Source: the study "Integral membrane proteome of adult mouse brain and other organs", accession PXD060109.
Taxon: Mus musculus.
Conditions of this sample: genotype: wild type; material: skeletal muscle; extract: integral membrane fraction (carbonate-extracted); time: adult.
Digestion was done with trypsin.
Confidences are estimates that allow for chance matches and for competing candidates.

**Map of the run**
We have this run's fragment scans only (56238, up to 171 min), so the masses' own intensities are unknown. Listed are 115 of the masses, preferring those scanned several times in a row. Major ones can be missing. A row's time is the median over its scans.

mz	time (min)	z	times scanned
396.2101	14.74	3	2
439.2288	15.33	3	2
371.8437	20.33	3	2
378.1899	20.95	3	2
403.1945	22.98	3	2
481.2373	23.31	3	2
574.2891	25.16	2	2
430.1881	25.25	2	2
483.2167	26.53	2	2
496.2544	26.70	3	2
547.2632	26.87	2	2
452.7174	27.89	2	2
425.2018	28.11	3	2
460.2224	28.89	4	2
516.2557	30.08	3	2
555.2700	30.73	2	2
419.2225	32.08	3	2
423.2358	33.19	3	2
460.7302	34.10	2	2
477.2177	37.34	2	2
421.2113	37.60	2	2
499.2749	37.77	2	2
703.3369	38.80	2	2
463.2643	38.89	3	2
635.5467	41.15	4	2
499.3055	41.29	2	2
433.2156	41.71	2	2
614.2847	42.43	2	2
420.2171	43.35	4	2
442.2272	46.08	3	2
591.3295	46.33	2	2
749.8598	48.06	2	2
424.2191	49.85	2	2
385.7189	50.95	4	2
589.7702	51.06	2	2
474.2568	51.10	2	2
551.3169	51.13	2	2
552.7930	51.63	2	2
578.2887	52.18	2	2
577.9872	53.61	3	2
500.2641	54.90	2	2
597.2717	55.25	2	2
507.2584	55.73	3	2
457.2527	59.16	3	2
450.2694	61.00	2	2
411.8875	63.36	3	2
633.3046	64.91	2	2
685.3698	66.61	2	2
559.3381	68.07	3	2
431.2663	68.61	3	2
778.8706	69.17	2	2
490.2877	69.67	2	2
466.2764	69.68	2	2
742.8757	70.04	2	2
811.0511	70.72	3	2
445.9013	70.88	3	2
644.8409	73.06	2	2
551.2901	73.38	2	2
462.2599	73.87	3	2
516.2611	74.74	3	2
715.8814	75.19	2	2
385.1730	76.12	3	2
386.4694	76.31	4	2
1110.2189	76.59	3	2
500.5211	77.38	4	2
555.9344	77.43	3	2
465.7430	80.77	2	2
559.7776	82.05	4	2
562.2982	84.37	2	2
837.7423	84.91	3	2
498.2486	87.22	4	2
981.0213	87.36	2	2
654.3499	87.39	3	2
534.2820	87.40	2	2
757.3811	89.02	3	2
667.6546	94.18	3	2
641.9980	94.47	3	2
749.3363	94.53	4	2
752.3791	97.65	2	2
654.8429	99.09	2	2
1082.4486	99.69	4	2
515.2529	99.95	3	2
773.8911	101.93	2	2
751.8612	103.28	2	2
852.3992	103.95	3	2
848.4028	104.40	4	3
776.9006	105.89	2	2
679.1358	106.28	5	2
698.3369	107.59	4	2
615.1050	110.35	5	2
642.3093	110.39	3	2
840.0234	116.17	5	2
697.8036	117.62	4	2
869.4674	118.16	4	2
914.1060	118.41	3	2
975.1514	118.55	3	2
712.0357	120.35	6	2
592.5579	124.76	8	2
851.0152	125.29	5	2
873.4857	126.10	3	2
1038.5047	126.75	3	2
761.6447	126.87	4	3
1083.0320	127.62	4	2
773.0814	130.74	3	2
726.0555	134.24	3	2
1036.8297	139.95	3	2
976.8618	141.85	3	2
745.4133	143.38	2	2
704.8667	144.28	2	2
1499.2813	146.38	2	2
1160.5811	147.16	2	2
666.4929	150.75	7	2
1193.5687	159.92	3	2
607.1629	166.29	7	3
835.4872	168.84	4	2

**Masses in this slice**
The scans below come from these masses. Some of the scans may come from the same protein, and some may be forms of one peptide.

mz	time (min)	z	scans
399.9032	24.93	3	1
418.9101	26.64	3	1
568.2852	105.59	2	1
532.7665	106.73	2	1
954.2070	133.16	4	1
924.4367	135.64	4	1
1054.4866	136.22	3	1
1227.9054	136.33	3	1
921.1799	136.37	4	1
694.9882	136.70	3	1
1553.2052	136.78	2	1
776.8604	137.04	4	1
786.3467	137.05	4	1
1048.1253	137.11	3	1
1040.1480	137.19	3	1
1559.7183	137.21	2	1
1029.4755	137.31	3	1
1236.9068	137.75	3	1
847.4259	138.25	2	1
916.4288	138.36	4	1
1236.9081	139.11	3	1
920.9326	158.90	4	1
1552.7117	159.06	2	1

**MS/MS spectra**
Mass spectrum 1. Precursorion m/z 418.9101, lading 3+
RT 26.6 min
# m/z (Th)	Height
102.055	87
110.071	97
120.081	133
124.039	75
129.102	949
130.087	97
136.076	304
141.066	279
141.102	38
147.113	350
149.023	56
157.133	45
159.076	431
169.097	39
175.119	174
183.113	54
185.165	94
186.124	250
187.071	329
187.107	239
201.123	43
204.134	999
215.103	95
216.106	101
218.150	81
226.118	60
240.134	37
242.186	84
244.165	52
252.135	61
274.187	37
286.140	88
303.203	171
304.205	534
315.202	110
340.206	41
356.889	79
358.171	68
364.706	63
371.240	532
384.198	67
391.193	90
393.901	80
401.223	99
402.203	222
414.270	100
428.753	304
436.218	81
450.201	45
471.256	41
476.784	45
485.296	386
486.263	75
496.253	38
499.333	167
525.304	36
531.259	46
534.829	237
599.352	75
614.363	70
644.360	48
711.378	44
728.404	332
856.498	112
Candidate peptides:
1. GEVLKNDKPVR (confident)
From: Sarcoplasmic/endoplasmic reticulum calcium ATPase 1 (Atp2a1, Q8R429)
Peaks accounted for: 175.119 = y1; 274.187 = y2; 371.240 = y3; 186.124 = y3(2+); 499.333 = y4; 614.363 = y5; 728.404 = y6; 364.706 = y6(2+); 856.498 = y7; 428.753 = y7(2+); 485.296 = y8(2+); 534.829 = y9(2+); 356.889 = y9(3+); 599.352 = y10(2+); 187.071 = b2; 286.140 = b3; 711.378 = y6-NH3; 476.784 = y8-NH3(2+); 159.076 = a2; 358.171 = internal KND; 471.256 = internal LKND; 486.263 = internal KNDK; 102.055 = imm. E

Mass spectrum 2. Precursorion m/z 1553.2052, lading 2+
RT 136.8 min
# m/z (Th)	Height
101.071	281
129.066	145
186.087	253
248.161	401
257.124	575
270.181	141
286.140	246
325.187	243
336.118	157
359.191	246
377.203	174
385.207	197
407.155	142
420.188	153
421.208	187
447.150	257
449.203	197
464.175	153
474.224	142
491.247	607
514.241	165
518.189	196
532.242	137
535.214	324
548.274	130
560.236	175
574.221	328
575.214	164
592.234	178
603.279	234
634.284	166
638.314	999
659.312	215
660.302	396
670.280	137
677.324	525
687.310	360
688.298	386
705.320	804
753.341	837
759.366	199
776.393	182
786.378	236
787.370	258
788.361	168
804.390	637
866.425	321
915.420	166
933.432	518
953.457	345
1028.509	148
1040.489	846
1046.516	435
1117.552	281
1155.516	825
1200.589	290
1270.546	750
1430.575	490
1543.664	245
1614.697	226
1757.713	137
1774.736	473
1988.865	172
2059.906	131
Candidate peptides:
1. AGQYDGLVELATIC(cam)ALC(cam)N(deam)DSSLDFNETK (confident)
From: Sarcoplasmic/endoplasmic reticulum calcium ATPase 1 (Atp2a1, Q8R429)
Peaks accounted for: 248.161 = y2; 377.203 = y3; 491.247 = y4; 638.314 = y5; 753.341 = y6; 866.425 = y7; 953.457 = y8; 1040.489 = y9; 1155.516 = y10; 1270.546 = y11; 1430.575 = y12; 1543.664 = y13; 1614.697 = y14; 1774.736 = y15; 1988.865 = y17; 2059.906 = y18; 129.066 = b2; 257.124 = b3; 420.188 = b4; 535.214 = b5; 592.234 = b6; 705.320 = b7; 804.390 = b8; 933.432 = b9; 1046.516 = b10; 1117.552 = b11; 359.191 = y3-H2O; 474.224 = y4-NH3; 1757.713 = y15-NH3; 518.189 = b5-NH3; 574.221 = b6-H2O; 575.214 = b6-NH3; 687.310 = b7-H2O; 688.298 = b7-NH3; 786.378 = b8-H2O; 787.370 = b8-NH3; 915.420 = b9-H2O; 1028.509 = b10-H2O; 1200.589 = b12-H2O; 101.071 = a2; 677.324 = a7; 776.393 = a8; 186.087 = internal GQ; 270.181 = internal GLV; 286.140 = internal DGL; 336.118 = internal YDG; 385.207 = internal DGLV; 407.155 = internal QYD; 449.203 = internal YDGL; 464.175 = internal GQYD

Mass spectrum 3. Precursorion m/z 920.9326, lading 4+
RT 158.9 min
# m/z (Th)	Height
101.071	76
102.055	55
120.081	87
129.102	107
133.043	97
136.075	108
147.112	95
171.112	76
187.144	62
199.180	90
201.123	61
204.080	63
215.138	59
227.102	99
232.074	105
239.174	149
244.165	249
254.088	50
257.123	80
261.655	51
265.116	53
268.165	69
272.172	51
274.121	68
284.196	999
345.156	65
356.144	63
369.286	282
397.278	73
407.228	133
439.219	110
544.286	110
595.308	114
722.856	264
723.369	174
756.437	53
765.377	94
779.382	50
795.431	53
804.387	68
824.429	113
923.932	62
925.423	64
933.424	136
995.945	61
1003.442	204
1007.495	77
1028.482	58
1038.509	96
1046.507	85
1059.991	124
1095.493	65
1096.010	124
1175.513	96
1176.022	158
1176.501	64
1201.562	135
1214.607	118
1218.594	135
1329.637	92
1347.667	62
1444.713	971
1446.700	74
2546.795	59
Relative to scan 2, the neutral mass is about 575.31 Da heavier. Shared peaks include scan 2's b3, b8, b9 and b10.
Candidate peptides:
1. AGQYDGLVELATIC(cam)ALC(cam)NDSSLDFNETKGVYEK (probable)
From: Sarcoplasmic/endoplasmic reticulum calcium ATPase 1 (Atp2a1, Q8R429)
Peaks accounted for: 147.112 = y1; 439.219 = y3; 595.308 = y5; 1214.607 = y10; 1329.637 = y11; 765.377 = y13(2+); 1003.442 = y17(2+); 1059.991 = y18(2+); 1095.493 = y19(2+); 1175.513 = y20(2+); 257.123 = b3; 804.387 = b8; 933.424 = b9; 1046.507 = b10; 1218.594 = b12; 129.102 = y1-H2O; 1201.562 = b12-NH3; 101.071 = a2; 345.156 = internal IC(cam)A; 102.055 = imm. E; 120.081 = imm. F; 133.043 = imm. C(cam); 136.075 = imm. Y; 1176.022 = y20(2+) 13C

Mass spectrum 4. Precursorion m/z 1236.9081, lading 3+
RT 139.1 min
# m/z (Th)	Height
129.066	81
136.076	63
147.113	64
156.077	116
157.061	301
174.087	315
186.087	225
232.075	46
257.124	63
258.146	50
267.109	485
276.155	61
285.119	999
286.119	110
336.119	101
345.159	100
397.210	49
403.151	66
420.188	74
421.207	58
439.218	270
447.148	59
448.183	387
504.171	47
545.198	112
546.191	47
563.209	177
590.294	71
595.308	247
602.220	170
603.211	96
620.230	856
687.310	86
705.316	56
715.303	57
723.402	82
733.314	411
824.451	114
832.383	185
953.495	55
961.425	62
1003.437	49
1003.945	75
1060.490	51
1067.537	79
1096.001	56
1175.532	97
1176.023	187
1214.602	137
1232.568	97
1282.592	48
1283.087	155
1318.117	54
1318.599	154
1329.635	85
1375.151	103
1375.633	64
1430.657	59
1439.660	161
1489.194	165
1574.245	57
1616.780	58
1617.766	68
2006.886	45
Against scan 3, the neutral mass is about 28.00 Da heavier. Shared peaks include that scan's y1, y3, y5, y10, y11 and y17(2+). Moved by the same mass: that scan's b3 to 285.119, b8 to 832.383, b9 to 961.425.
Candidate peptides:
1. (fo)-AGQYDGLVELATIC(cam)ALC(cam)NDSSLDFNETKGVYEK (probable)
From: Sarcoplasmic/endoplasmic reticulum calcium ATPase 1 (Atp2a1, Q8R429)
Peaks accounted for: 147.113 = y1; 276.155 = y2; 439.218 = y3; 595.308 = y5; 723.402 = y6; 824.451 = y7; 953.495 = y8; 1067.537 = y9; 1214.602 = y10; 1329.635 = y11; 1616.780 = y14; 1003.437 = y17(2+); 1282.592 = y22(2+); 157.061 = b2; 285.119 = b3; 448.183 = b4; 563.209 = b5; 620.230 = b6; 733.314 = b7; 832.383 = b8; 961.425 = b9; 258.146 = y2-H2O; 421.207 = y3-H2O; 1430.657 = y25-NH3(2+); 267.109 = b3-H2O; 545.198 = b5-H2O; 602.220 = b6-H2O; 715.303 = b7-H2O; 129.066 = a2; 257.124 = a3; 420.188 = a4; 705.316 = a7; 186.087 = internal GQ; 232.075 = internal C(cam)A; 336.119 = internal YDG; 345.159 = internal IC(cam)A; 136.076 = imm. Y; 1003.945 = y17(2+) 13C

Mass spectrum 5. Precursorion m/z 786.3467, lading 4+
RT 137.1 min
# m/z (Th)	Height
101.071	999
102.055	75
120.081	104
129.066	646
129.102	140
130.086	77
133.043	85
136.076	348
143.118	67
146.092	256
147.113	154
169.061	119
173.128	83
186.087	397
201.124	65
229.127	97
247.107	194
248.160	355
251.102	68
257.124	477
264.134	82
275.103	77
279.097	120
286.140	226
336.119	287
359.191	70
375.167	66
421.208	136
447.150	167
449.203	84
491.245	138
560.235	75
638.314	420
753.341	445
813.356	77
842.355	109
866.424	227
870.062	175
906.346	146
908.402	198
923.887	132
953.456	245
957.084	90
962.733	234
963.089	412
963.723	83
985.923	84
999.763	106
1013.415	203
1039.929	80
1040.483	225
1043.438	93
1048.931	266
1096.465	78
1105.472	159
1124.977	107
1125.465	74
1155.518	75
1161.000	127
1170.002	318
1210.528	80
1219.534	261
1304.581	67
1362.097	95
Against scan 2, the neutral mass is about 36.96 Da heavier. Shared peaks include that scan's b3, y2, y4, y5, y6, y7, y8 and y9.
Candidate peptides:
1. AGQYDGLVELATIC(cam)ALC(cam)NDSSLDFNETK + a calcium ion in place of two protons (+37.947 Da) (site open) (probable)
From: Sarcoplasmic/endoplasmic reticulum calcium ATPase 1 (Atp2a1, Q8R429)
Peaks accounted for: 147.113 = y1; 248.160 = y2; 491.245 = y4; 638.314 = y5; 753.341 = y6; 866.424 = y7; 953.456 = y8; 1040.483 = y9; 906.346 = y15(2+); 1013.415 = y17(2+); 1048.931 = y18(2+); 1105.472 = y19(2+); 1170.002 = y20(2+); 1219.534 = y21(2+); 1304.581 = y23(2+); 1362.097 = y24(2+); 129.066 = b2; 257.124 = b3; 129.102 = y1-H2O; 130.086 = y1-NH3; 359.191 = y3-H2O; 1039.929 = y18-H2O(2+); 1096.465 = y19-H2O(2+); 1161.000 = y20-H2O(2+); 1210.528 = y21-H2O(2+); 101.071 = a2; 229.127 = a3; 173.128 = internal SL-CO; 186.087 = internal GQ; 201.124 = internal SL; 251.102 = internal YD-CO; 279.097 = internal YD; 286.140 = internal DGL; 336.119 = internal YDG; 375.167 = internal TIC(cam); 449.203 = internal YDGL; 102.055 = imm. E; 120.081 = imm. F; 133.043 = imm. C(cam); 136.076 = imm. Y

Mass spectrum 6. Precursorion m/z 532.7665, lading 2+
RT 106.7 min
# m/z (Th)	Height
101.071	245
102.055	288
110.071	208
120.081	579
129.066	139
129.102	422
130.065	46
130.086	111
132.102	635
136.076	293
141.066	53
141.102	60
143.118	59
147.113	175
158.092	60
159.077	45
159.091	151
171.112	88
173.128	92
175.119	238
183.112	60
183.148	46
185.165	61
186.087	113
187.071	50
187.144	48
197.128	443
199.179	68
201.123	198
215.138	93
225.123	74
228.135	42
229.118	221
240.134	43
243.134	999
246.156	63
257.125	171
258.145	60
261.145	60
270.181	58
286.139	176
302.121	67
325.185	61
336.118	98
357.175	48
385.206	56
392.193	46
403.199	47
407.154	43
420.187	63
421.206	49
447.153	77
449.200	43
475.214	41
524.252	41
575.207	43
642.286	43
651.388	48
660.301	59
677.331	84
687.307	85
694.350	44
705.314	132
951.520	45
Relative to scan 2, the neutral mass is about 2040.88 Da lighter. Shared peaks include that scan's b2, b3, b4 and b7.
Candidate peptides:
1. AGQYDGLVEL (confident)
From: Sarcoplasmic/endoplasmic reticulum calcium ATPase 1 (Atp2a1, Q8R429)
Peaks accounted for: 132.102 = y1; 261.145 = y2; 129.066 = b2; 257.125 = b3; 420.187 = b4; 705.314 = b7; 243.134 = y2-H2O; 575.207 = b6-NH3; 687.307 = b7-H2O; 101.071 = a2; 392.193 = a4; 524.252 = parent-NH3(2+); 270.181 = internal GLV; 286.139 = internal DGL; 336.118 = internal YDG; 385.206 = internal DGLV; 407.154 = internal QYD; 449.200 = internal YDGL; 102.055 = imm. E; 136.076 = imm. Y

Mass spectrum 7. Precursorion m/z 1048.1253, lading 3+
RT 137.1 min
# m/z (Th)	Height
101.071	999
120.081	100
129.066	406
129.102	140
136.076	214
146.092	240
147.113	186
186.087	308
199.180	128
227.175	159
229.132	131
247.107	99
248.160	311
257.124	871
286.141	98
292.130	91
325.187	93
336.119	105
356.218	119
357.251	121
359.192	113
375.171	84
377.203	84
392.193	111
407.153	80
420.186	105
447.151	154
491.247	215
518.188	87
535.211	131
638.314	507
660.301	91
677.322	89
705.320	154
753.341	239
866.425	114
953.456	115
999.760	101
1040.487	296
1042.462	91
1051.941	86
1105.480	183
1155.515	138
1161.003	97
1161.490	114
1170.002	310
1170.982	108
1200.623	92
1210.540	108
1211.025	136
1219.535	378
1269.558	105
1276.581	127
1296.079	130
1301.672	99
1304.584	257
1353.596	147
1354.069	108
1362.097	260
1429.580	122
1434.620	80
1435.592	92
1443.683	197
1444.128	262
Same neutral mass as scan 5, at another charge and at about the same time. A modification may sit on another residue here, which would move the fragments between the two sites. Recurring here: that scan's y6, y7, y8, y9, y20(2+), y21(2+), y23(2+) and y24(2+).
Candidate peptides:
1. AGQYDGLVELATIC(cam)ALC(cam)NDSSLDFNETK plus a calcium ion in place of two protons (+37.947 Da), site not determined (probable)
From: Sarcoplasmic/endoplasmic reticulum calcium ATPase 1 (Atp2a1, Q8R429)
Peaks accounted for: 147.113 = y1; 248.160 = y2; 377.203 = y3; 491.247 = y4; 638.314 = y5; 753.341 = y6; 866.425 = y7; 953.456 = y8; 1040.487 = y9; 1269.558 = y11; 1429.580 = y12; 1170.002 = y20(2+); 1219.535 = y21(2+); 1304.584 = y23(2+); 1362.097 = y24(2+); 129.066 = b2; 257.124 = b3; 420.186 = b4; 535.211 = b5; 705.320 = b7; 129.102 = y1-H2O; 359.192 = y3-H2O; 1161.490 = y20-NH3(2+); 1211.025 = y21-NH3(2+); 1296.079 = y23-NH3(2+); 1434.620 = y25-H2O(2+); 518.188 = b5-NH3; 101.071 = a2; 229.132 = a3; 392.193 = a4; 677.322 = a7; 186.087 = internal GQ; 286.141 = internal DGL; 292.130 = internal QY; 336.119 = internal YDG; 375.171 = internal TIC(cam); 407.153 = internal QYD; 120.081 = imm. F; 136.076 = imm. Y

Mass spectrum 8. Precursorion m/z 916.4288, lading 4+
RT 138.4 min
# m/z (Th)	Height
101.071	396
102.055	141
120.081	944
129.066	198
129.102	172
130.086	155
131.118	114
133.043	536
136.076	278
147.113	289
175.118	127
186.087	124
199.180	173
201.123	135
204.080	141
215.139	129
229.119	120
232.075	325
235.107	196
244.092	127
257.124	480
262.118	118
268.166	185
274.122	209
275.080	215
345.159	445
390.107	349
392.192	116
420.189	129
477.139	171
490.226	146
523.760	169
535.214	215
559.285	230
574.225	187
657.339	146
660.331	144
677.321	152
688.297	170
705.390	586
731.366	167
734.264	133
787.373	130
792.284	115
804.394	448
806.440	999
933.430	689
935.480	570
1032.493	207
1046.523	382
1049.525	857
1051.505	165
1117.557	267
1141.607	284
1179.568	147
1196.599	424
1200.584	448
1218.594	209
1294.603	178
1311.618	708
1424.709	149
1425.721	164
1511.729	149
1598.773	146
Candidate peptides: not identified

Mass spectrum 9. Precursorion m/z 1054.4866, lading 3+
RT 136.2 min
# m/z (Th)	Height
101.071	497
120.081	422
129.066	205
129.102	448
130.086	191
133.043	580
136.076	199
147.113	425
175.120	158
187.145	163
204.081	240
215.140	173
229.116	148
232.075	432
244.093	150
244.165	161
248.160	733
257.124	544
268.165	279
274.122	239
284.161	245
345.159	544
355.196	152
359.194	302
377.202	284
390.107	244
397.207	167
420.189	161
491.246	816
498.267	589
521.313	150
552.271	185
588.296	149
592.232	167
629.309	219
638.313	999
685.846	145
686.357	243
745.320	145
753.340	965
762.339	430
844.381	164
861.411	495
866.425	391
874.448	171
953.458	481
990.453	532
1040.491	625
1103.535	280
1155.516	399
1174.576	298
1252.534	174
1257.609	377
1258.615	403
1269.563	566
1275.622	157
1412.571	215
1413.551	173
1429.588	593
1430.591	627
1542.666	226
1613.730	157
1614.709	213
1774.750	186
Against scan 5, this peptide measures about 19.08 Da heavier. Shared peaks include that scan's y1, y2, y4, y5, y6, y7, y8 and y9.
Candidate peptides:
1. AGQYD(cam)GLVELATIC(cam)ALC(cam)NDSSLDFNETK (likely)
From: Sarcoplasmic/endoplasmic reticulum calcium ATPase 1 (Atp2a1, Q8R429), if the peptide is right
Peaks accounted for: 147.113 = y1; 248.160 = y2; 377.202 = y3; 491.246 = y4; 638.313 = y5; 753.340 = y6; 866.425 = y7; 953.458 = y8; 1040.491 = y9; 1155.516 = y10; 1269.563 = y11; 1429.588 = y12; 1542.666 = y13; 129.066 = b2; 257.124 = b3; 420.189 = b4; 592.232 = b5; 762.339 = b7; 861.411 = b8; 990.453 = b9; 1103.535 = b10; 1174.576 = b11; 1275.622 = b12; 129.102 = y1-H2O; 130.086 = y1-NH3; 359.194 = y3-H2O; 1252.534 = y11-NH3; 1412.571 = y12-NH3; 745.320 = b7-NH3; 844.381 = b8-NH3; 1257.609 = b12-H2O; 101.071 = a2; 187.145 = internal TI-CO; 204.081 = internal C(cam)A-CO; 215.140 = internal TI; 229.116 = internal VE; 232.075 = internal C(cam)A; 244.093 = internal NE; 274.122 = internal IC(cam); 345.159 = internal IC(cam)A; 390.107 = internal C(cam)ND; 120.081 = imm. F; 133.043 = imm. C(cam); 136.076 = imm. Y; 1258.615 = b12-H2O 13C; 1430.591 = y12 13C

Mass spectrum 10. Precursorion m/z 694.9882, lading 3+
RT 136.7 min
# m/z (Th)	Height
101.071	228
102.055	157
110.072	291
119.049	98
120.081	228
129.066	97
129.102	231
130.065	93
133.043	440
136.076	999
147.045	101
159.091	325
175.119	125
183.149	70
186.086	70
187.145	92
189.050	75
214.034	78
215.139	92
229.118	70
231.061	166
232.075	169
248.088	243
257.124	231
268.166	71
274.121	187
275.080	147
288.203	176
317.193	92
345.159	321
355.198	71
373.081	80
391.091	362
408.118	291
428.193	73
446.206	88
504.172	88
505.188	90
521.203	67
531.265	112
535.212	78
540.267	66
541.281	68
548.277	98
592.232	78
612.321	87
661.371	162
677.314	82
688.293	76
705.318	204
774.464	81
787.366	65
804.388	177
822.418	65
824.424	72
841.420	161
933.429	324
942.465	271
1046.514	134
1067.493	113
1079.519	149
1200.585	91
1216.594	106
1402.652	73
Against scan 6, this peptide measures about 1018.42 Da heavier. Shared peaks include that scan's b2, b3 and b7.
Candidate peptides:
1. AGQYDGLVELATIC(cam)ALC(cam)ND (confident)
From: Sarcoplasmic/endoplasmic reticulum calcium ATPase 1 (Atp2a1, Q8R429)
Peaks accounted for: 248.088 = y2; 408.118 = y3; 521.203 = y4; 129.066 = b2; 257.124 = b3; 535.212 = b5; 592.232 = b6; 705.318 = b7; 804.388 = b8; 933.429 = b9; 1046.514 = b10; 231.061 = y2-NH3; 391.091 = y3-NH3; 504.172 = y4-NH3; 688.293 = b7-NH3; 787.366 = b8-NH3; 1200.585 = b12-H2O; 101.071 = a2; 186.086 = internal GQ; 187.145 = internal TI-CO; 215.139 = internal TI; 229.118 = internal VE; 232.075 = internal C(cam)A; 274.121 = internal IC(cam); 275.080 = internal C(cam)N; 345.159 = internal IC(cam)A; 446.206 = internal ATIC(cam); 505.188 = internal C(cam)ALC(cam); 102.055 = imm. E; 133.043 = imm. C(cam); 136.076 = imm. Y

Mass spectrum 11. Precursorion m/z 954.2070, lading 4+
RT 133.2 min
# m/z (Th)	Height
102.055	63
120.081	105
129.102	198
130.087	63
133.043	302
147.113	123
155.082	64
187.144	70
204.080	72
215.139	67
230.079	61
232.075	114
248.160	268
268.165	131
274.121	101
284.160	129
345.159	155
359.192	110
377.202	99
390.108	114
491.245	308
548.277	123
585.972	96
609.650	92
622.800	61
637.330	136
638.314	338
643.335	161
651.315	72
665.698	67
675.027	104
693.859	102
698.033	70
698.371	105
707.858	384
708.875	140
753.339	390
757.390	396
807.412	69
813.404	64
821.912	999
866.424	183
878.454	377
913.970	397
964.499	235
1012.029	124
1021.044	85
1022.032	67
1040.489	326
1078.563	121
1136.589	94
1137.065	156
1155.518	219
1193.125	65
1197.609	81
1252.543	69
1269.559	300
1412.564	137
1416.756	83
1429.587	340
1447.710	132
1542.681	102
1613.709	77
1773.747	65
Compared with scan 5, this peptide measures about 671.44 Da heavier. Recurring here: that scan's y1, y2, y4, y5, y6, y7 and y9.
Candidate peptides:
1. NDKPVRAGQYDGLVELATIC(cam)ALC(cam)NDSSLDFNETK (confident)
From: Sarcoplasmic/endoplasmic reticulum calcium ATPase 1 (Atp2a1, Q8R429)
Peaks accounted for: 147.113 = y1; 248.160 = y2; 377.202 = y3; 491.245 = y4; 638.314 = y5; 753.339 = y6; 866.424 = y7; 1040.489 = y9; 1155.518 = y10; 1269.559 = y11; 1429.587 = y12; 1542.681 = y13; 1613.709 = y14; 1773.747 = y15; 230.079 = b2; 622.800 = b11(2+); 651.315 = b12(2+); 707.858 = b13(2+); 757.390 = b14(2+); 821.912 = b15(2+); 548.277 = b15(3+); 878.454 = b16(2+); 585.972 = b16(3+); 913.970 = b17(2+); 609.650 = b17(3+); 964.499 = b18(2+); 643.335 = b18(3+); 1021.044 = b19(2+); 1193.125 = b22(2+); 129.102 = y1-H2O; 130.087 = y1-NH3; 359.192 = y3-H2O; 1252.543 = y11-NH3; 1412.564 = y12-NH3; 813.404 = b15-NH3(2+); 1012.029 = b19-H2O(2+); 187.144 = internal TI-CO; 204.080 = internal C(cam)A-CO; 215.139 = internal TI; 232.075 = internal C(cam)A; 274.121 = internal IC(cam); 345.159 = internal IC(cam)A; 390.108 = internal C(cam)ND; 102.055 = imm. E; 120.081 = imm. F; 133.043 = imm. C(cam)
Probable co-eluting peptide: VADALANAAGHLDDLPGALSALSDLHAHK, 3+, precursor 955.16. Ions: 807.412 = y7; 1078.563 = y10; 1416.756 = y14; 1447.710 = b15

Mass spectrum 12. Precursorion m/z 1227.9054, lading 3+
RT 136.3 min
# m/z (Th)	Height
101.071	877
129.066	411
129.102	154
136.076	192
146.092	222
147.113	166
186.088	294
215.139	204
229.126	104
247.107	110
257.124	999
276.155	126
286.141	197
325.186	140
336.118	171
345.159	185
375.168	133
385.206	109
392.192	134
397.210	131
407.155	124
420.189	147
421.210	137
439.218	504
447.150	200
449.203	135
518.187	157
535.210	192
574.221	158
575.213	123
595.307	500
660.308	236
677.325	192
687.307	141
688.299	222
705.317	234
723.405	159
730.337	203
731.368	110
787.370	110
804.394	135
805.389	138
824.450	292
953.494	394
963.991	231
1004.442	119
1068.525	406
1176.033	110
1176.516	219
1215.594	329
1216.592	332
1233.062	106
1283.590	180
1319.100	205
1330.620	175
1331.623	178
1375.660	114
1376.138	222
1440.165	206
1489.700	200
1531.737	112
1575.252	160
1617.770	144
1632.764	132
Against scan 3, the neutral mass is about 0.99 Da heavier. Recurring here: scan 3's b3, b8, y1, y3 and y5. Shifted by that mass: scan 3's y10 to 1215.594, y11 to 1330.620.
Candidate peptides:
1. AGQYDGLVELATIC(cam)ALC(cam)NDSSLDFN(deam)ETKGVYEK (confident)
From: Sarcoplasmic/endoplasmic reticulum calcium ATPase 1 (Atp2a1, Q8R429)
Peaks accounted for: 147.113 = y1; 276.155 = y2; 439.218 = y3; 595.307 = y5; 723.405 = y6; 824.450 = y7; 953.494 = y8; 1068.525 = y9; 1215.594 = y10; 1330.620 = y11; 1617.770 = y14; 129.066 = b2; 257.124 = b3; 420.189 = b4; 535.210 = b5; 705.317 = b7; 804.394 = b8; 129.102 = y1-H2O; 421.210 = y3-H2O; 518.187 = b5-NH3; 574.221 = b6-H2O; 575.213 = b6-NH3; 687.307 = b7-H2O; 688.299 = b7-NH3; 787.370 = b8-NH3; 101.071 = a2; 229.126 = a3; 392.192 = a4; 677.325 = a7; 186.088 = internal GQ; 215.139 = internal TI; 286.141 = internal DGL; 336.118 = internal YDG; 345.159 = internal IC(cam)A; 375.168 = internal TIC(cam); 385.206 = internal DGLV; 407.155 = internal QYD; 449.203 = internal YDGL; 136.076 = imm. Y; 1216.592 = y10 13C; 1331.623 = y11 13C

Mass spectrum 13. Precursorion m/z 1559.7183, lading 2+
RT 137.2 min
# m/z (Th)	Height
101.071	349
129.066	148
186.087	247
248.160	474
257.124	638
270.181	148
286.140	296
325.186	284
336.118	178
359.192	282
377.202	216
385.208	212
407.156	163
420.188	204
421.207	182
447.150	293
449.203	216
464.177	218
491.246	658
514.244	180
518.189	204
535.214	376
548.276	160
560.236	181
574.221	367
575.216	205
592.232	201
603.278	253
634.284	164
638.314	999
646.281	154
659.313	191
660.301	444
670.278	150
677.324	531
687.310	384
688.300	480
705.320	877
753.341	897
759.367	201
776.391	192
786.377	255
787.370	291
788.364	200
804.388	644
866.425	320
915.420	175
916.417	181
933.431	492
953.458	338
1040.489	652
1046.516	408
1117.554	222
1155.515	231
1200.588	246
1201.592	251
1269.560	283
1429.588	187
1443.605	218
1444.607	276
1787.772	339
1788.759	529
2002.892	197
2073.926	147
Compared with scan 2, the neutral mass is about 13.03 Da heavier. Shared peaks include that scan's y3, y4, y5, y6, y7, y8, y9 and y10. Shifted by that mass: scan 2's y12 to 1443.605, y15 to 1787.772.
Candidate peptides:
1. AGQYDGLVELATIC(cam)ALC(pam)NDSSLDFNETK (probable)
From: Sarcoplasmic/endoplasmic reticulum calcium ATPase 1 (Atp2a1, Q8R429)
Peaks accounted for: 248.160 = y2; 377.202 = y3; 491.246 = y4; 638.314 = y5; 753.341 = y6; 866.425 = y7; 953.458 = y8; 1040.489 = y9; 1155.515 = y10; 1269.560 = y11; 1443.605 = y12; 1787.772 = y15; 129.066 = b2; 257.124 = b3; 420.188 = b4; 535.214 = b5; 592.232 = b6; 705.320 = b7; 804.388 = b8; 933.431 = b9; 1046.516 = b10; 1117.554 = b11; 359.192 = y3-H2O; 518.189 = b5-NH3; 574.221 = b6-H2O; 687.310 = b7-H2O; 688.300 = b7-NH3; 786.377 = b8-H2O; 915.420 = b9-H2O; 1200.588 = b12-H2O; 101.071 = a2; 677.324 = a7; 776.391 = a8; 186.087 = internal GQ; 270.181 = internal GLV; 286.140 = internal DGL; 336.118 = internal YDG; 385.208 = internal DGLV; 407.156 = internal QYD; 449.203 = internal YDGL; 464.177 = internal GQYD; 916.417 = b9-H2O 13C; 1201.592 = b12-H2O 13C; 1444.607 = y12 13C

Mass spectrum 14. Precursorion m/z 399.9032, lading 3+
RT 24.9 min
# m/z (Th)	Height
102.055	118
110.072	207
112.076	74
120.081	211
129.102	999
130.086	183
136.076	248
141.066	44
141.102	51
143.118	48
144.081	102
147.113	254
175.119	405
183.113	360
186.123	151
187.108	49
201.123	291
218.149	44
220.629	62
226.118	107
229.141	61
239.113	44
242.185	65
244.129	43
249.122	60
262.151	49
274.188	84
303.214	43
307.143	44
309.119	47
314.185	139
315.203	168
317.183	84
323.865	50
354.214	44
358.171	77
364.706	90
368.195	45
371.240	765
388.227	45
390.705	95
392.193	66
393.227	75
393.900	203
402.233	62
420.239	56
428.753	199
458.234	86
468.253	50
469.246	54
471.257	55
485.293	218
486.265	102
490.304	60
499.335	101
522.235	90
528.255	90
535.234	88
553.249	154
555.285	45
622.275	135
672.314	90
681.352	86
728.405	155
Relative to scan 1, this peptide measures about 57.02 Da lighter. Recurring here: scan 1's y2, y3, y3(2+), y4, y6, y6(2+), y7(2+) and y8(2+).
Candidate peptides:
1. EVLKNDKPVR (confident)
From: Sarcoplasmic/endoplasmic reticulum calcium ATPase 1 (Atp2a1, Q8R429)
Peaks accounted for: 175.119 = y1; 274.188 = y2; 371.240 = y3; 186.123 = y3(2+); 499.335 = y4; 728.405 = y6; 364.706 = y6(2+); 428.753 = y7(2+); 485.293 = y8(2+); 323.865 = y8(3+); 354.214 = y3-NH3; 420.239 = y7-NH3(2+); 681.352 = b6-H2O; 102.055 = a1; 201.123 = a2; 393.900 = parent-H2O(3+); 358.171 = internal KND; 471.257 = internal LKND; 486.265 = internal KNDK

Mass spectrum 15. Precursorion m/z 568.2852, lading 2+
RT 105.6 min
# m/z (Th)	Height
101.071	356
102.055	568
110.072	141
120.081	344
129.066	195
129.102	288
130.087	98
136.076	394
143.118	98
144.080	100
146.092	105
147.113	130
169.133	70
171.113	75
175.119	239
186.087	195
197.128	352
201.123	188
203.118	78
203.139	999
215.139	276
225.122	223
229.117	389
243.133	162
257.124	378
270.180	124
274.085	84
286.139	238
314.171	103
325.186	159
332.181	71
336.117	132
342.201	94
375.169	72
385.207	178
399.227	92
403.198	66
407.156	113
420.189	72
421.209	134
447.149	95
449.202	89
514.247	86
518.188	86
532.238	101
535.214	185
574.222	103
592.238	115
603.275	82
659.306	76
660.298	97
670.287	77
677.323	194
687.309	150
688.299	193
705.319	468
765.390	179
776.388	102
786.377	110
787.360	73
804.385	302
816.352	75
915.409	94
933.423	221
Relative to scan 6, this peptide measures about 71.04 Da heavier. Recurring here: scan 6's b2, b3, b4 and b7. Shifted by that mass: scan 6's y1 to 203.139 (y2 here), y2 to 332.181 (y3 here).
Candidate peptides:
1. AGQYDGLVELA (confident)
From: Sarcoplasmic/endoplasmic reticulum calcium ATPase 1 (Atp2a1, Q8R429)
Peaks accounted for: 203.139 = y2; 332.181 = y3; 129.066 = b2; 257.124 = b3; 420.189 = b4; 535.214 = b5; 592.238 = b6; 705.319 = b7; 804.385 = b8; 933.423 = b9; 314.171 = y3-H2O; 518.188 = b5-NH3; 574.222 = b6-H2O; 687.309 = b7-H2O; 688.299 = b7-NH3; 786.377 = b8-H2O; 787.360 = b8-NH3; 915.409 = b9-H2O; 101.071 = a2; 677.323 = a7; 776.388 = a8; 143.118 = internal GL-CO; 171.113 = internal GL; 186.087 = internal GQ; 201.123 = internal VE-CO; 215.139 = internal EL-CO; 225.122 = internal EL-H2O; 229.117 = internal VE; 243.133 = internal EL; 270.180 = internal GLV; 286.139 = internal DGL; 336.117 = internal YDG; 342.201 = internal LVE; 385.207 = internal DGLV; 407.156 = internal QYD; 449.202 = internal YDGL; 102.055 = imm. E; 136.076 = imm. Y

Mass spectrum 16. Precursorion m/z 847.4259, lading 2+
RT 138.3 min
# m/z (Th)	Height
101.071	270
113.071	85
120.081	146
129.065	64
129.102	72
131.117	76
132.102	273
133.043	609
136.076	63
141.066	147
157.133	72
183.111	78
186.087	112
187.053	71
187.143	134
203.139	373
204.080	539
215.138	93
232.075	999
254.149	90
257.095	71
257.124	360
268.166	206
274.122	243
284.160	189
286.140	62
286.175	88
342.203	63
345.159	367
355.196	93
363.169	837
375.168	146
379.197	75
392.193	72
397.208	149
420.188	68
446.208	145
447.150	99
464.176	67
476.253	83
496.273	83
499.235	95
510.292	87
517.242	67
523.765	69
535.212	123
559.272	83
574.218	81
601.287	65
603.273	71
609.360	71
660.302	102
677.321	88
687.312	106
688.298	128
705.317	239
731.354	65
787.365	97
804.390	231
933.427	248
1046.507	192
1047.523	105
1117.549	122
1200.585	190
Against scan 10, the neutral mass is about 389.11 Da lighter. The peaks in common include scan 10's b2, b3, b5, b7, b8, b9 and b10. Moved by the same mass: that scan's y4 to 132.102 (y1 here).
Candidate peptides:
1. AGQYDGLVELATIC(cam)AL (confident)
From: Sarcoplasmic/endoplasmic reticulum calcium ATPase 1 (Atp2a1, Q8R429)
Peaks accounted for: 132.102 = y1; 203.139 = y2; 363.169 = y3; 476.253 = y4; 129.065 = b2; 257.124 = b3; 420.188 = b4; 535.212 = b5; 705.317 = b7; 804.390 = b8; 933.427 = b9; 1046.507 = b10; 1117.549 = b11; 345.159 = y3-H2O; 574.218 = b6-H2O; 687.312 = b7-H2O; 688.298 = b7-NH3; 787.365 = b8-NH3; 1200.585 = b12-H2O; 101.071 = a2; 392.193 = a4; 677.321 = a7; 268.166 = internal LAT-H2O; 286.140 = internal DGL; 286.175 = internal LAT; 342.203 = internal LVE; 375.168 = internal TIC(cam); 446.208 = internal ATIC(cam); 464.176 = internal GQYD; 133.043 = imm. C(cam); 136.076 = imm. Y

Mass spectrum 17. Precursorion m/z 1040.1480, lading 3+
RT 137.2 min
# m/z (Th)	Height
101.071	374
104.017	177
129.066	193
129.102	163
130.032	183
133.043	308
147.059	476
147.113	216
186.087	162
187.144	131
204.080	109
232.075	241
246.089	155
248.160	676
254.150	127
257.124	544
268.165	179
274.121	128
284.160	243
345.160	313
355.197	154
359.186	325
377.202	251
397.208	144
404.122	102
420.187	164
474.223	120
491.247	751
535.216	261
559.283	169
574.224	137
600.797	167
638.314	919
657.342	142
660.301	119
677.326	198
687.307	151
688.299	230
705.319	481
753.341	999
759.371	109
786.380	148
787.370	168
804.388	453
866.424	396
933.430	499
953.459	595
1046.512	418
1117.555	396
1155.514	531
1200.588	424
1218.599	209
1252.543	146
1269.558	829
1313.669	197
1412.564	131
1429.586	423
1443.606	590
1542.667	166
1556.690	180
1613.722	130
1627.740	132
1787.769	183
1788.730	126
The same neutral mass as scan 13, at another charge and at about the same time. Recurring here: that scan's y5, y6, y7, y8, y10, y11, y12 and y15.
Candidate peptides:
1. AGQYDGLVELATIC(cam)ALC(pam)NDSSLDFNETK (probable)
From: Sarcoplasmic/endoplasmic reticulum calcium ATPase 1 (Atp2a1, Q8R429)
Peaks accounted for: 147.113 = y1; 248.160 = y2; 377.202 = y3; 491.247 = y4; 638.314 = y5; 753.341 = y6; 866.424 = y7; 953.459 = y8; 1155.514 = y10; 1269.558 = y11; 1443.606 = y12; 1556.690 = y13; 1787.769 = y15; 129.066 = b2; 257.124 = b3; 420.187 = b4; 535.216 = b5; 705.319 = b7; 804.388 = b8; 933.430 = b9; 1046.512 = b10; 1117.555 = b11; 1218.599 = b12; 129.102 = y1-H2O; 474.223 = y4-NH3; 1252.543 = y11-NH3; 574.224 = b6-H2O; 687.307 = b7-H2O; 688.299 = b7-NH3; 786.380 = b8-H2O; 1200.588 = b12-H2O; 1313.669 = b13-H2O; 101.071 = a2; 677.326 = a7; 186.087 = internal GQ; 204.080 = internal C(cam)A-CO; 232.075 = internal C(cam)A; 274.121 = internal IC(cam); 345.160 = internal IC(cam)A; 404.122 = internal C(pam)ND; 133.043 = imm. C(cam)

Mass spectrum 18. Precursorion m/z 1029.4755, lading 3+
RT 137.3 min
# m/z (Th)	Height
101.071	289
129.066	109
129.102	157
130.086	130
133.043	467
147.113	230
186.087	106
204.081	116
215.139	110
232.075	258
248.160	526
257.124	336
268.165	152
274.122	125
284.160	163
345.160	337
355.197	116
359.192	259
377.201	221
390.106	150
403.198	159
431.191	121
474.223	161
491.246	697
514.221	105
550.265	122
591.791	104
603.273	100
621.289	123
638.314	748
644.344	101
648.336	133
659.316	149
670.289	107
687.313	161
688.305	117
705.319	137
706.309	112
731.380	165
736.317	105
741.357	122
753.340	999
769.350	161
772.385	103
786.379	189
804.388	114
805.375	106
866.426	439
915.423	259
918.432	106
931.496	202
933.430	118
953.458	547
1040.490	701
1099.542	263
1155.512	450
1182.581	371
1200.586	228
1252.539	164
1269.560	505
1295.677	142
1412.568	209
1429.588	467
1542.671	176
Candidate peptides: no peptide assigned

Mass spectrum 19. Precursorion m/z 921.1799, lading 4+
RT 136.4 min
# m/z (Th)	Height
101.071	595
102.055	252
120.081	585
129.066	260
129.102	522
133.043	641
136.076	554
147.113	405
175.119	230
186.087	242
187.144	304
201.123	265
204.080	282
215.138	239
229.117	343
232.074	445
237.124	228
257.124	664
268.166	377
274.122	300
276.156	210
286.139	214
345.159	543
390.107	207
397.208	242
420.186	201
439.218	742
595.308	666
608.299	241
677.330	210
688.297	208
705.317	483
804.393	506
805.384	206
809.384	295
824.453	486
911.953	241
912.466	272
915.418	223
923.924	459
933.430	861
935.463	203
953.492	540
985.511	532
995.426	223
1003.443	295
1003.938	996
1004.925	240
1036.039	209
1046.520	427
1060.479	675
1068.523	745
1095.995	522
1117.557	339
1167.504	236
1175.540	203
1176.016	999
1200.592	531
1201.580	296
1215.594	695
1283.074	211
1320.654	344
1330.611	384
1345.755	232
The same neutral mass as scan 12, in a different charge state and at about the same time. Recurring here: that scan's y2, y3, y5, y7, y8, y9, y10 and y11.
Candidate peptides:
1. AGQYDGLVELATIC(cam)ALC(cam)NDSSLDFN(deam)ETKGVYEK (confident)
From: Sarcoplasmic/endoplasmic reticulum calcium ATPase 1 (Atp2a1, Q8R429)
Peaks accounted for: 147.113 = y1; 276.156 = y2; 439.218 = y3; 595.308 = y5; 824.453 = y7; 953.492 = y8; 1068.523 = y9; 1215.594 = y10; 608.299 = y10(2+); 1330.611 = y11; 809.384 = y14(2+); 923.924 = y16(2+); 1003.938 = y17(2+); 1060.479 = y18(2+); 1095.995 = y19(2+); 1176.016 = y20(2+); 1283.074 = y22(2+); 129.066 = b2; 257.124 = b3; 420.186 = b4; 705.317 = b7; 804.393 = b8; 933.430 = b9; 1046.520 = b10; 1117.557 = b11; 129.102 = y1-H2O; 995.426 = y17-NH3(2+); 1167.504 = y20-NH3(2+); 688.297 = b7-NH3; 915.418 = b9-H2O; 1200.592 = b12-H2O; 1201.580 = b12-NH3; 101.071 = a2; 677.330 = a7; 186.087 = internal GQ; 187.144 = internal TI-CO; 201.123 = internal SL; 204.080 = internal C(cam)A-CO; 215.138 = internal TI; 229.117 = internal VE; 232.074 = internal C(cam)A; 274.122 = internal IC(cam); 286.139 = internal DGL; 345.159 = internal IC(cam)A; 390.107 = internal C(cam)ND; 102.055 = imm. E; 120.081 = imm. F; 133.043 = imm. C(cam); 136.076 = imm. Y

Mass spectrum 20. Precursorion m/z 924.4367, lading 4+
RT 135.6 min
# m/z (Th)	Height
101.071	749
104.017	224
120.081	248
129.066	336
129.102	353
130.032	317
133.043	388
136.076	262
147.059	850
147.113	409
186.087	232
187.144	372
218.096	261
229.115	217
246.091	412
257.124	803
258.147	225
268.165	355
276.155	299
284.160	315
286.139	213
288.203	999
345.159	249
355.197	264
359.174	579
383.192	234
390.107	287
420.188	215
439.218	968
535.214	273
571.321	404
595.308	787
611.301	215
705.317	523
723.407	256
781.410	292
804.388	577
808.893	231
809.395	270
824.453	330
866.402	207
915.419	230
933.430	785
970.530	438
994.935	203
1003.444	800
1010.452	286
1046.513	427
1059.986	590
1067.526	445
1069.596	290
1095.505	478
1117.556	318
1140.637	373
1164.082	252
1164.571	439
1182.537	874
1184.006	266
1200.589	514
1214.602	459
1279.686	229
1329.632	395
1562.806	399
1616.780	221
Candidate peptides: not identified

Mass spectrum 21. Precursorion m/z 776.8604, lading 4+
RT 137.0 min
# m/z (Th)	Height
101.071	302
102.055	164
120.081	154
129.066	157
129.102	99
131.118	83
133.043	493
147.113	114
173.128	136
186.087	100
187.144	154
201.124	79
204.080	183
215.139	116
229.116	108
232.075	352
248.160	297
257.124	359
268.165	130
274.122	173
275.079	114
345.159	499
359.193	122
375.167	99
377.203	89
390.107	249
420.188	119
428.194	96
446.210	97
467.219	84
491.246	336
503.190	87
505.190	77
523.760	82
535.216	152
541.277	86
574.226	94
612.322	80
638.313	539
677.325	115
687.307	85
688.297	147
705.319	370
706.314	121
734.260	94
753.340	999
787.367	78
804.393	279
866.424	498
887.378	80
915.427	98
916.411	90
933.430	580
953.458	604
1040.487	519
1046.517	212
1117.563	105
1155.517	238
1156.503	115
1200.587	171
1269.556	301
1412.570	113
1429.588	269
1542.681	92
Against scan 2, the neutral mass is about 0.98 Da lighter. Shared peaks include scan 2's y3, y4, y5, y6, y7, y8, y9 and y10. Shifted by that mass: that scan's y11 to 1269.556, y12 to 1429.588, y13 to 1542.681.
Candidate peptides:
1. AGQYDGLVELATIC(cam)ALC(cam)NDSSLDFNETK (confident)
From: Sarcoplasmic/endoplasmic reticulum calcium ATPase 1 (Atp2a1, Q8R429)
Peaks accounted for: 147.113 = y1; 248.160 = y2; 377.203 = y3; 491.246 = y4; 638.313 = y5; 753.340 = y6; 866.424 = y7; 953.458 = y8; 1040.487 = y9; 1155.517 = y10; 1269.556 = y11; 1429.588 = y12; 1542.681 = y13; 887.378 = y15(2+); 129.066 = b2; 257.124 = b3; 420.188 = b4; 535.216 = b5; 705.319 = b7; 804.393 = b8; 933.430 = b9; 1046.517 = b10; 129.102 = y1-H2O; 359.193 = y3-H2O; 1412.570 = y12-NH3; 574.226 = b6-H2O; 687.307 = b7-H2O; 688.297 = b7-NH3; 787.367 = b8-NH3; 915.427 = b9-H2O; 916.411 = b9-NH3; 1200.587 = b12-H2O; 101.071 = a2; 677.325 = a7; 173.128 = internal SL-CO; 186.087 = internal GQ; 187.144 = internal TI-CO; 201.124 = internal SL; 204.080 = internal C(cam)A-CO; 215.139 = internal TI; 232.075 = internal C(cam)A; 274.122 = internal IC(cam); 275.079 = internal C(cam)N; 345.159 = internal IC(cam)A; 375.167 = internal TIC(cam); 390.107 = internal C(cam)ND; 446.210 = internal ATIC(cam); 503.190 = internal LC(cam)ND; 505.190 = internal C(cam)ALC(cam); 102.055 = imm. E; 120.081 = imm. F; 133.043 = imm. C(cam)

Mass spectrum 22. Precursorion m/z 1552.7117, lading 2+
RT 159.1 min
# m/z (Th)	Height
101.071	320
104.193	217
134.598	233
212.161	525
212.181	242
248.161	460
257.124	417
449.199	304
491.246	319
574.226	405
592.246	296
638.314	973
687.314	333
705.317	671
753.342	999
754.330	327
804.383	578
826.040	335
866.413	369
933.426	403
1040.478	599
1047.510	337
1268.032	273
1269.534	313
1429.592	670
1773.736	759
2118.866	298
Same neutral mass as scan 21, in a different charge state, but 22 min later. The peaks in common include that scan's b9, y2, y4, y5, y6, y7, y9 and y12.
Candidate peptides:
1. AGQYDGLVELATIC(cam)ALC(cam)NDSSLDFNETK (probable)
From: Sarcoplasmic/endoplasmic reticulum calcium ATPase 1 (Atp2a1, Q8R429)
Peaks accounted for: 248.161 = y2; 491.246 = y4; 638.314 = y5; 753.342 = y6; 866.413 = y7; 1040.478 = y9; 1429.592 = y12; 1773.736 = y15; 257.124 = b3; 592.246 = b6; 705.317 = b7; 804.383 = b8; 933.426 = b9; 574.226 = b6-H2O; 687.314 = b7-H2O; 101.071 = a2; 449.199 = internal YDGL

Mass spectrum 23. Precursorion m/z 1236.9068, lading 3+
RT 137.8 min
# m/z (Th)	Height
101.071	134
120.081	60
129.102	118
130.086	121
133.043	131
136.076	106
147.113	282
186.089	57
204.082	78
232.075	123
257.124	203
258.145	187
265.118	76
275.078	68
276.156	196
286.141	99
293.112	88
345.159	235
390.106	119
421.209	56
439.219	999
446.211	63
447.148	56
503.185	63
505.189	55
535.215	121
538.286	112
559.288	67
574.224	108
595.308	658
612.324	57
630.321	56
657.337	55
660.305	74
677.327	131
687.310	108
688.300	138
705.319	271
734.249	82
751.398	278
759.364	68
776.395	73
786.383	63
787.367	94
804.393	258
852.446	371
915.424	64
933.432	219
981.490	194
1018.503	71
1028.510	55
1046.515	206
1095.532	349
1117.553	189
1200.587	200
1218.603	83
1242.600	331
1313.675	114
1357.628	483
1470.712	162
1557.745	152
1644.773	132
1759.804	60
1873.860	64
The same precursor as scan 4. A modification may sit on another residue here, which would move the fragments between the two sites. Shared peaks include that scan's y1, y2, y3 and y5.
Candidate peptides:
1. AGQYDGLVELATIC(cam)ALC(cam)NDSSLDFNETK(fo)GVYEK (probable)
From: Sarcoplasmic/endoplasmic reticulum calcium ATPase 1 (Atp2a1, Q8R429)
Peaks accounted for: 147.113 = y1; 276.156 = y2; 439.219 = y3; 538.286 = y4; 595.308 = y5; 751.398 = y6; 852.446 = y7; 981.490 = y8; 1095.532 = y9; 1242.600 = y10; 1357.628 = y11; 1470.712 = y12; 1557.745 = y13; 1644.773 = y14; 1759.804 = y15; 1873.860 = y16; 257.124 = b3; 535.215 = b5; 705.319 = b7; 804.393 = b8; 933.432 = b9; 1046.515 = b10; 1117.553 = b11; 1218.603 = b12; 129.102 = y1-H2O; 130.086 = y1-NH3; 258.145 = y2-H2O; 421.209 = y3-H2O; 574.224 = b6-H2O; 687.310 = b7-H2O; 688.300 = b7-NH3; 786.383 = b8-H2O; 787.367 = b8-NH3; 915.424 = b9-H2O; 1028.510 = b10-H2O; 1200.587 = b12-H2O; 1313.675 = b13-H2O; 101.071 = a2; 677.327 = a7; 776.395 = a8; 186.089 = internal GQ; 204.082 = internal C(cam)A-CO; 232.075 = internal C(cam)A; 265.118 = internal YE-CO; 286.141 = internal DGL; 293.112 = internal YE; 345.159 = internal IC(cam)A; 390.106 = internal C(cam)ND; 446.211 = internal ATIC(cam); 505.189 = internal C(cam)ALC(cam); 120.081 = imm. F; 133.043 = imm. C(cam); 136.076 = imm. Y

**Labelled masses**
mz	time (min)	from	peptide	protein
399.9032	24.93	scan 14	EVLKNDKPVR	Atp2a1
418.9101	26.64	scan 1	GEVLKNDKPVR	Atp2a1
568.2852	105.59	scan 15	AGQYDGLVELA	Atp2a1
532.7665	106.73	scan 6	AGQYDGLVEL	Atp2a1
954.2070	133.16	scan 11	NDKPVRAGQYDGLVELATIC(cam)ALC(cam)NDSSLDFNETK	Atp2a1
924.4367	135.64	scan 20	no label	-
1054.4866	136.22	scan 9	AGQYD(cam)GLVELATIC(cam)ALC(cam)NDSSLDFNETK (uncertain)	Atp2a1, if the peptide is right
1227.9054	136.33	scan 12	AGQYDGLVELATIC(cam)ALC(cam)NDSSLDFN(deam)ETKGVYEK	Atp2a1
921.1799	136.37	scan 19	AGQYDGLVELATIC(cam)ALC(cam)NDSSLDFN(deam)ETKGVYEK	Atp2a1
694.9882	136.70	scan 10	AGQYDGLVELATIC(cam)ALC(cam)ND	Atp2a1
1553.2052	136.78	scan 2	AGQYDGLVELATIC(cam)ALC(cam)N(deam)DSSLDFNETK	Atp2a1
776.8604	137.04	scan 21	AGQYDGLVELATIC(cam)ALC(cam)NDSSLDFNETK	Atp2a1
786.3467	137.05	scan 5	AGQYDGLVELATIC(cam)ALC(cam)NDSSLDFNETK + a calcium ion in place of two protons (+37.947 Da) (site open)	Atp2a1
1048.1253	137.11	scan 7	AGQYDGLVELATIC(cam)ALC(cam)NDSSLDFNETK, carrying a calcium ion in place of two protons (+37.947 Da) at an undetermined site	Atp2a1
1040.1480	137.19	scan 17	AGQYDGLVELATIC(cam)ALC(pam)NDSSLDFNETK	Atp2a1
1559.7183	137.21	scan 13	AGQYDGLVELATIC(cam)ALC(pam)NDSSLDFNETK	Atp2a1
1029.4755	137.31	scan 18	no label	-
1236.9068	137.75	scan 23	AGQYDGLVELATIC(cam)ALC(cam)NDSSLDFNETK(fo)GVYEK	Atp2a1
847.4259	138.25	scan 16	AGQYDGLVELATIC(cam)AL	Atp2a1
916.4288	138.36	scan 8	no label	-
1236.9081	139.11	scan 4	(fo)-AGQYDGLVELATIC(cam)ALC(cam)NDSSLDFNETKGVYEK	Atp2a1
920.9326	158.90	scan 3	AGQYDGLVELATIC(cam)ALC(cam)NDSSLDFNETKGVYEK	Atp2a1
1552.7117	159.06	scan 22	AGQYDGLVELATIC(cam)ALC(cam)NDSSLDFNETK	Atp2a1

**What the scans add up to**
- Scans 1, 2, 3, 4, 5, 6, 7, 10, 11, 12, 13, 14, 15, 16, 17, 19, 21, 22 and 23: 9 peptides of Sarcoplasmic/endoplasmic reticulum calcium ATPase 1 (Atp2a1, Q8R429). These scans cover residues 393-436 of its 994 residues. Scan 9 may belong here too.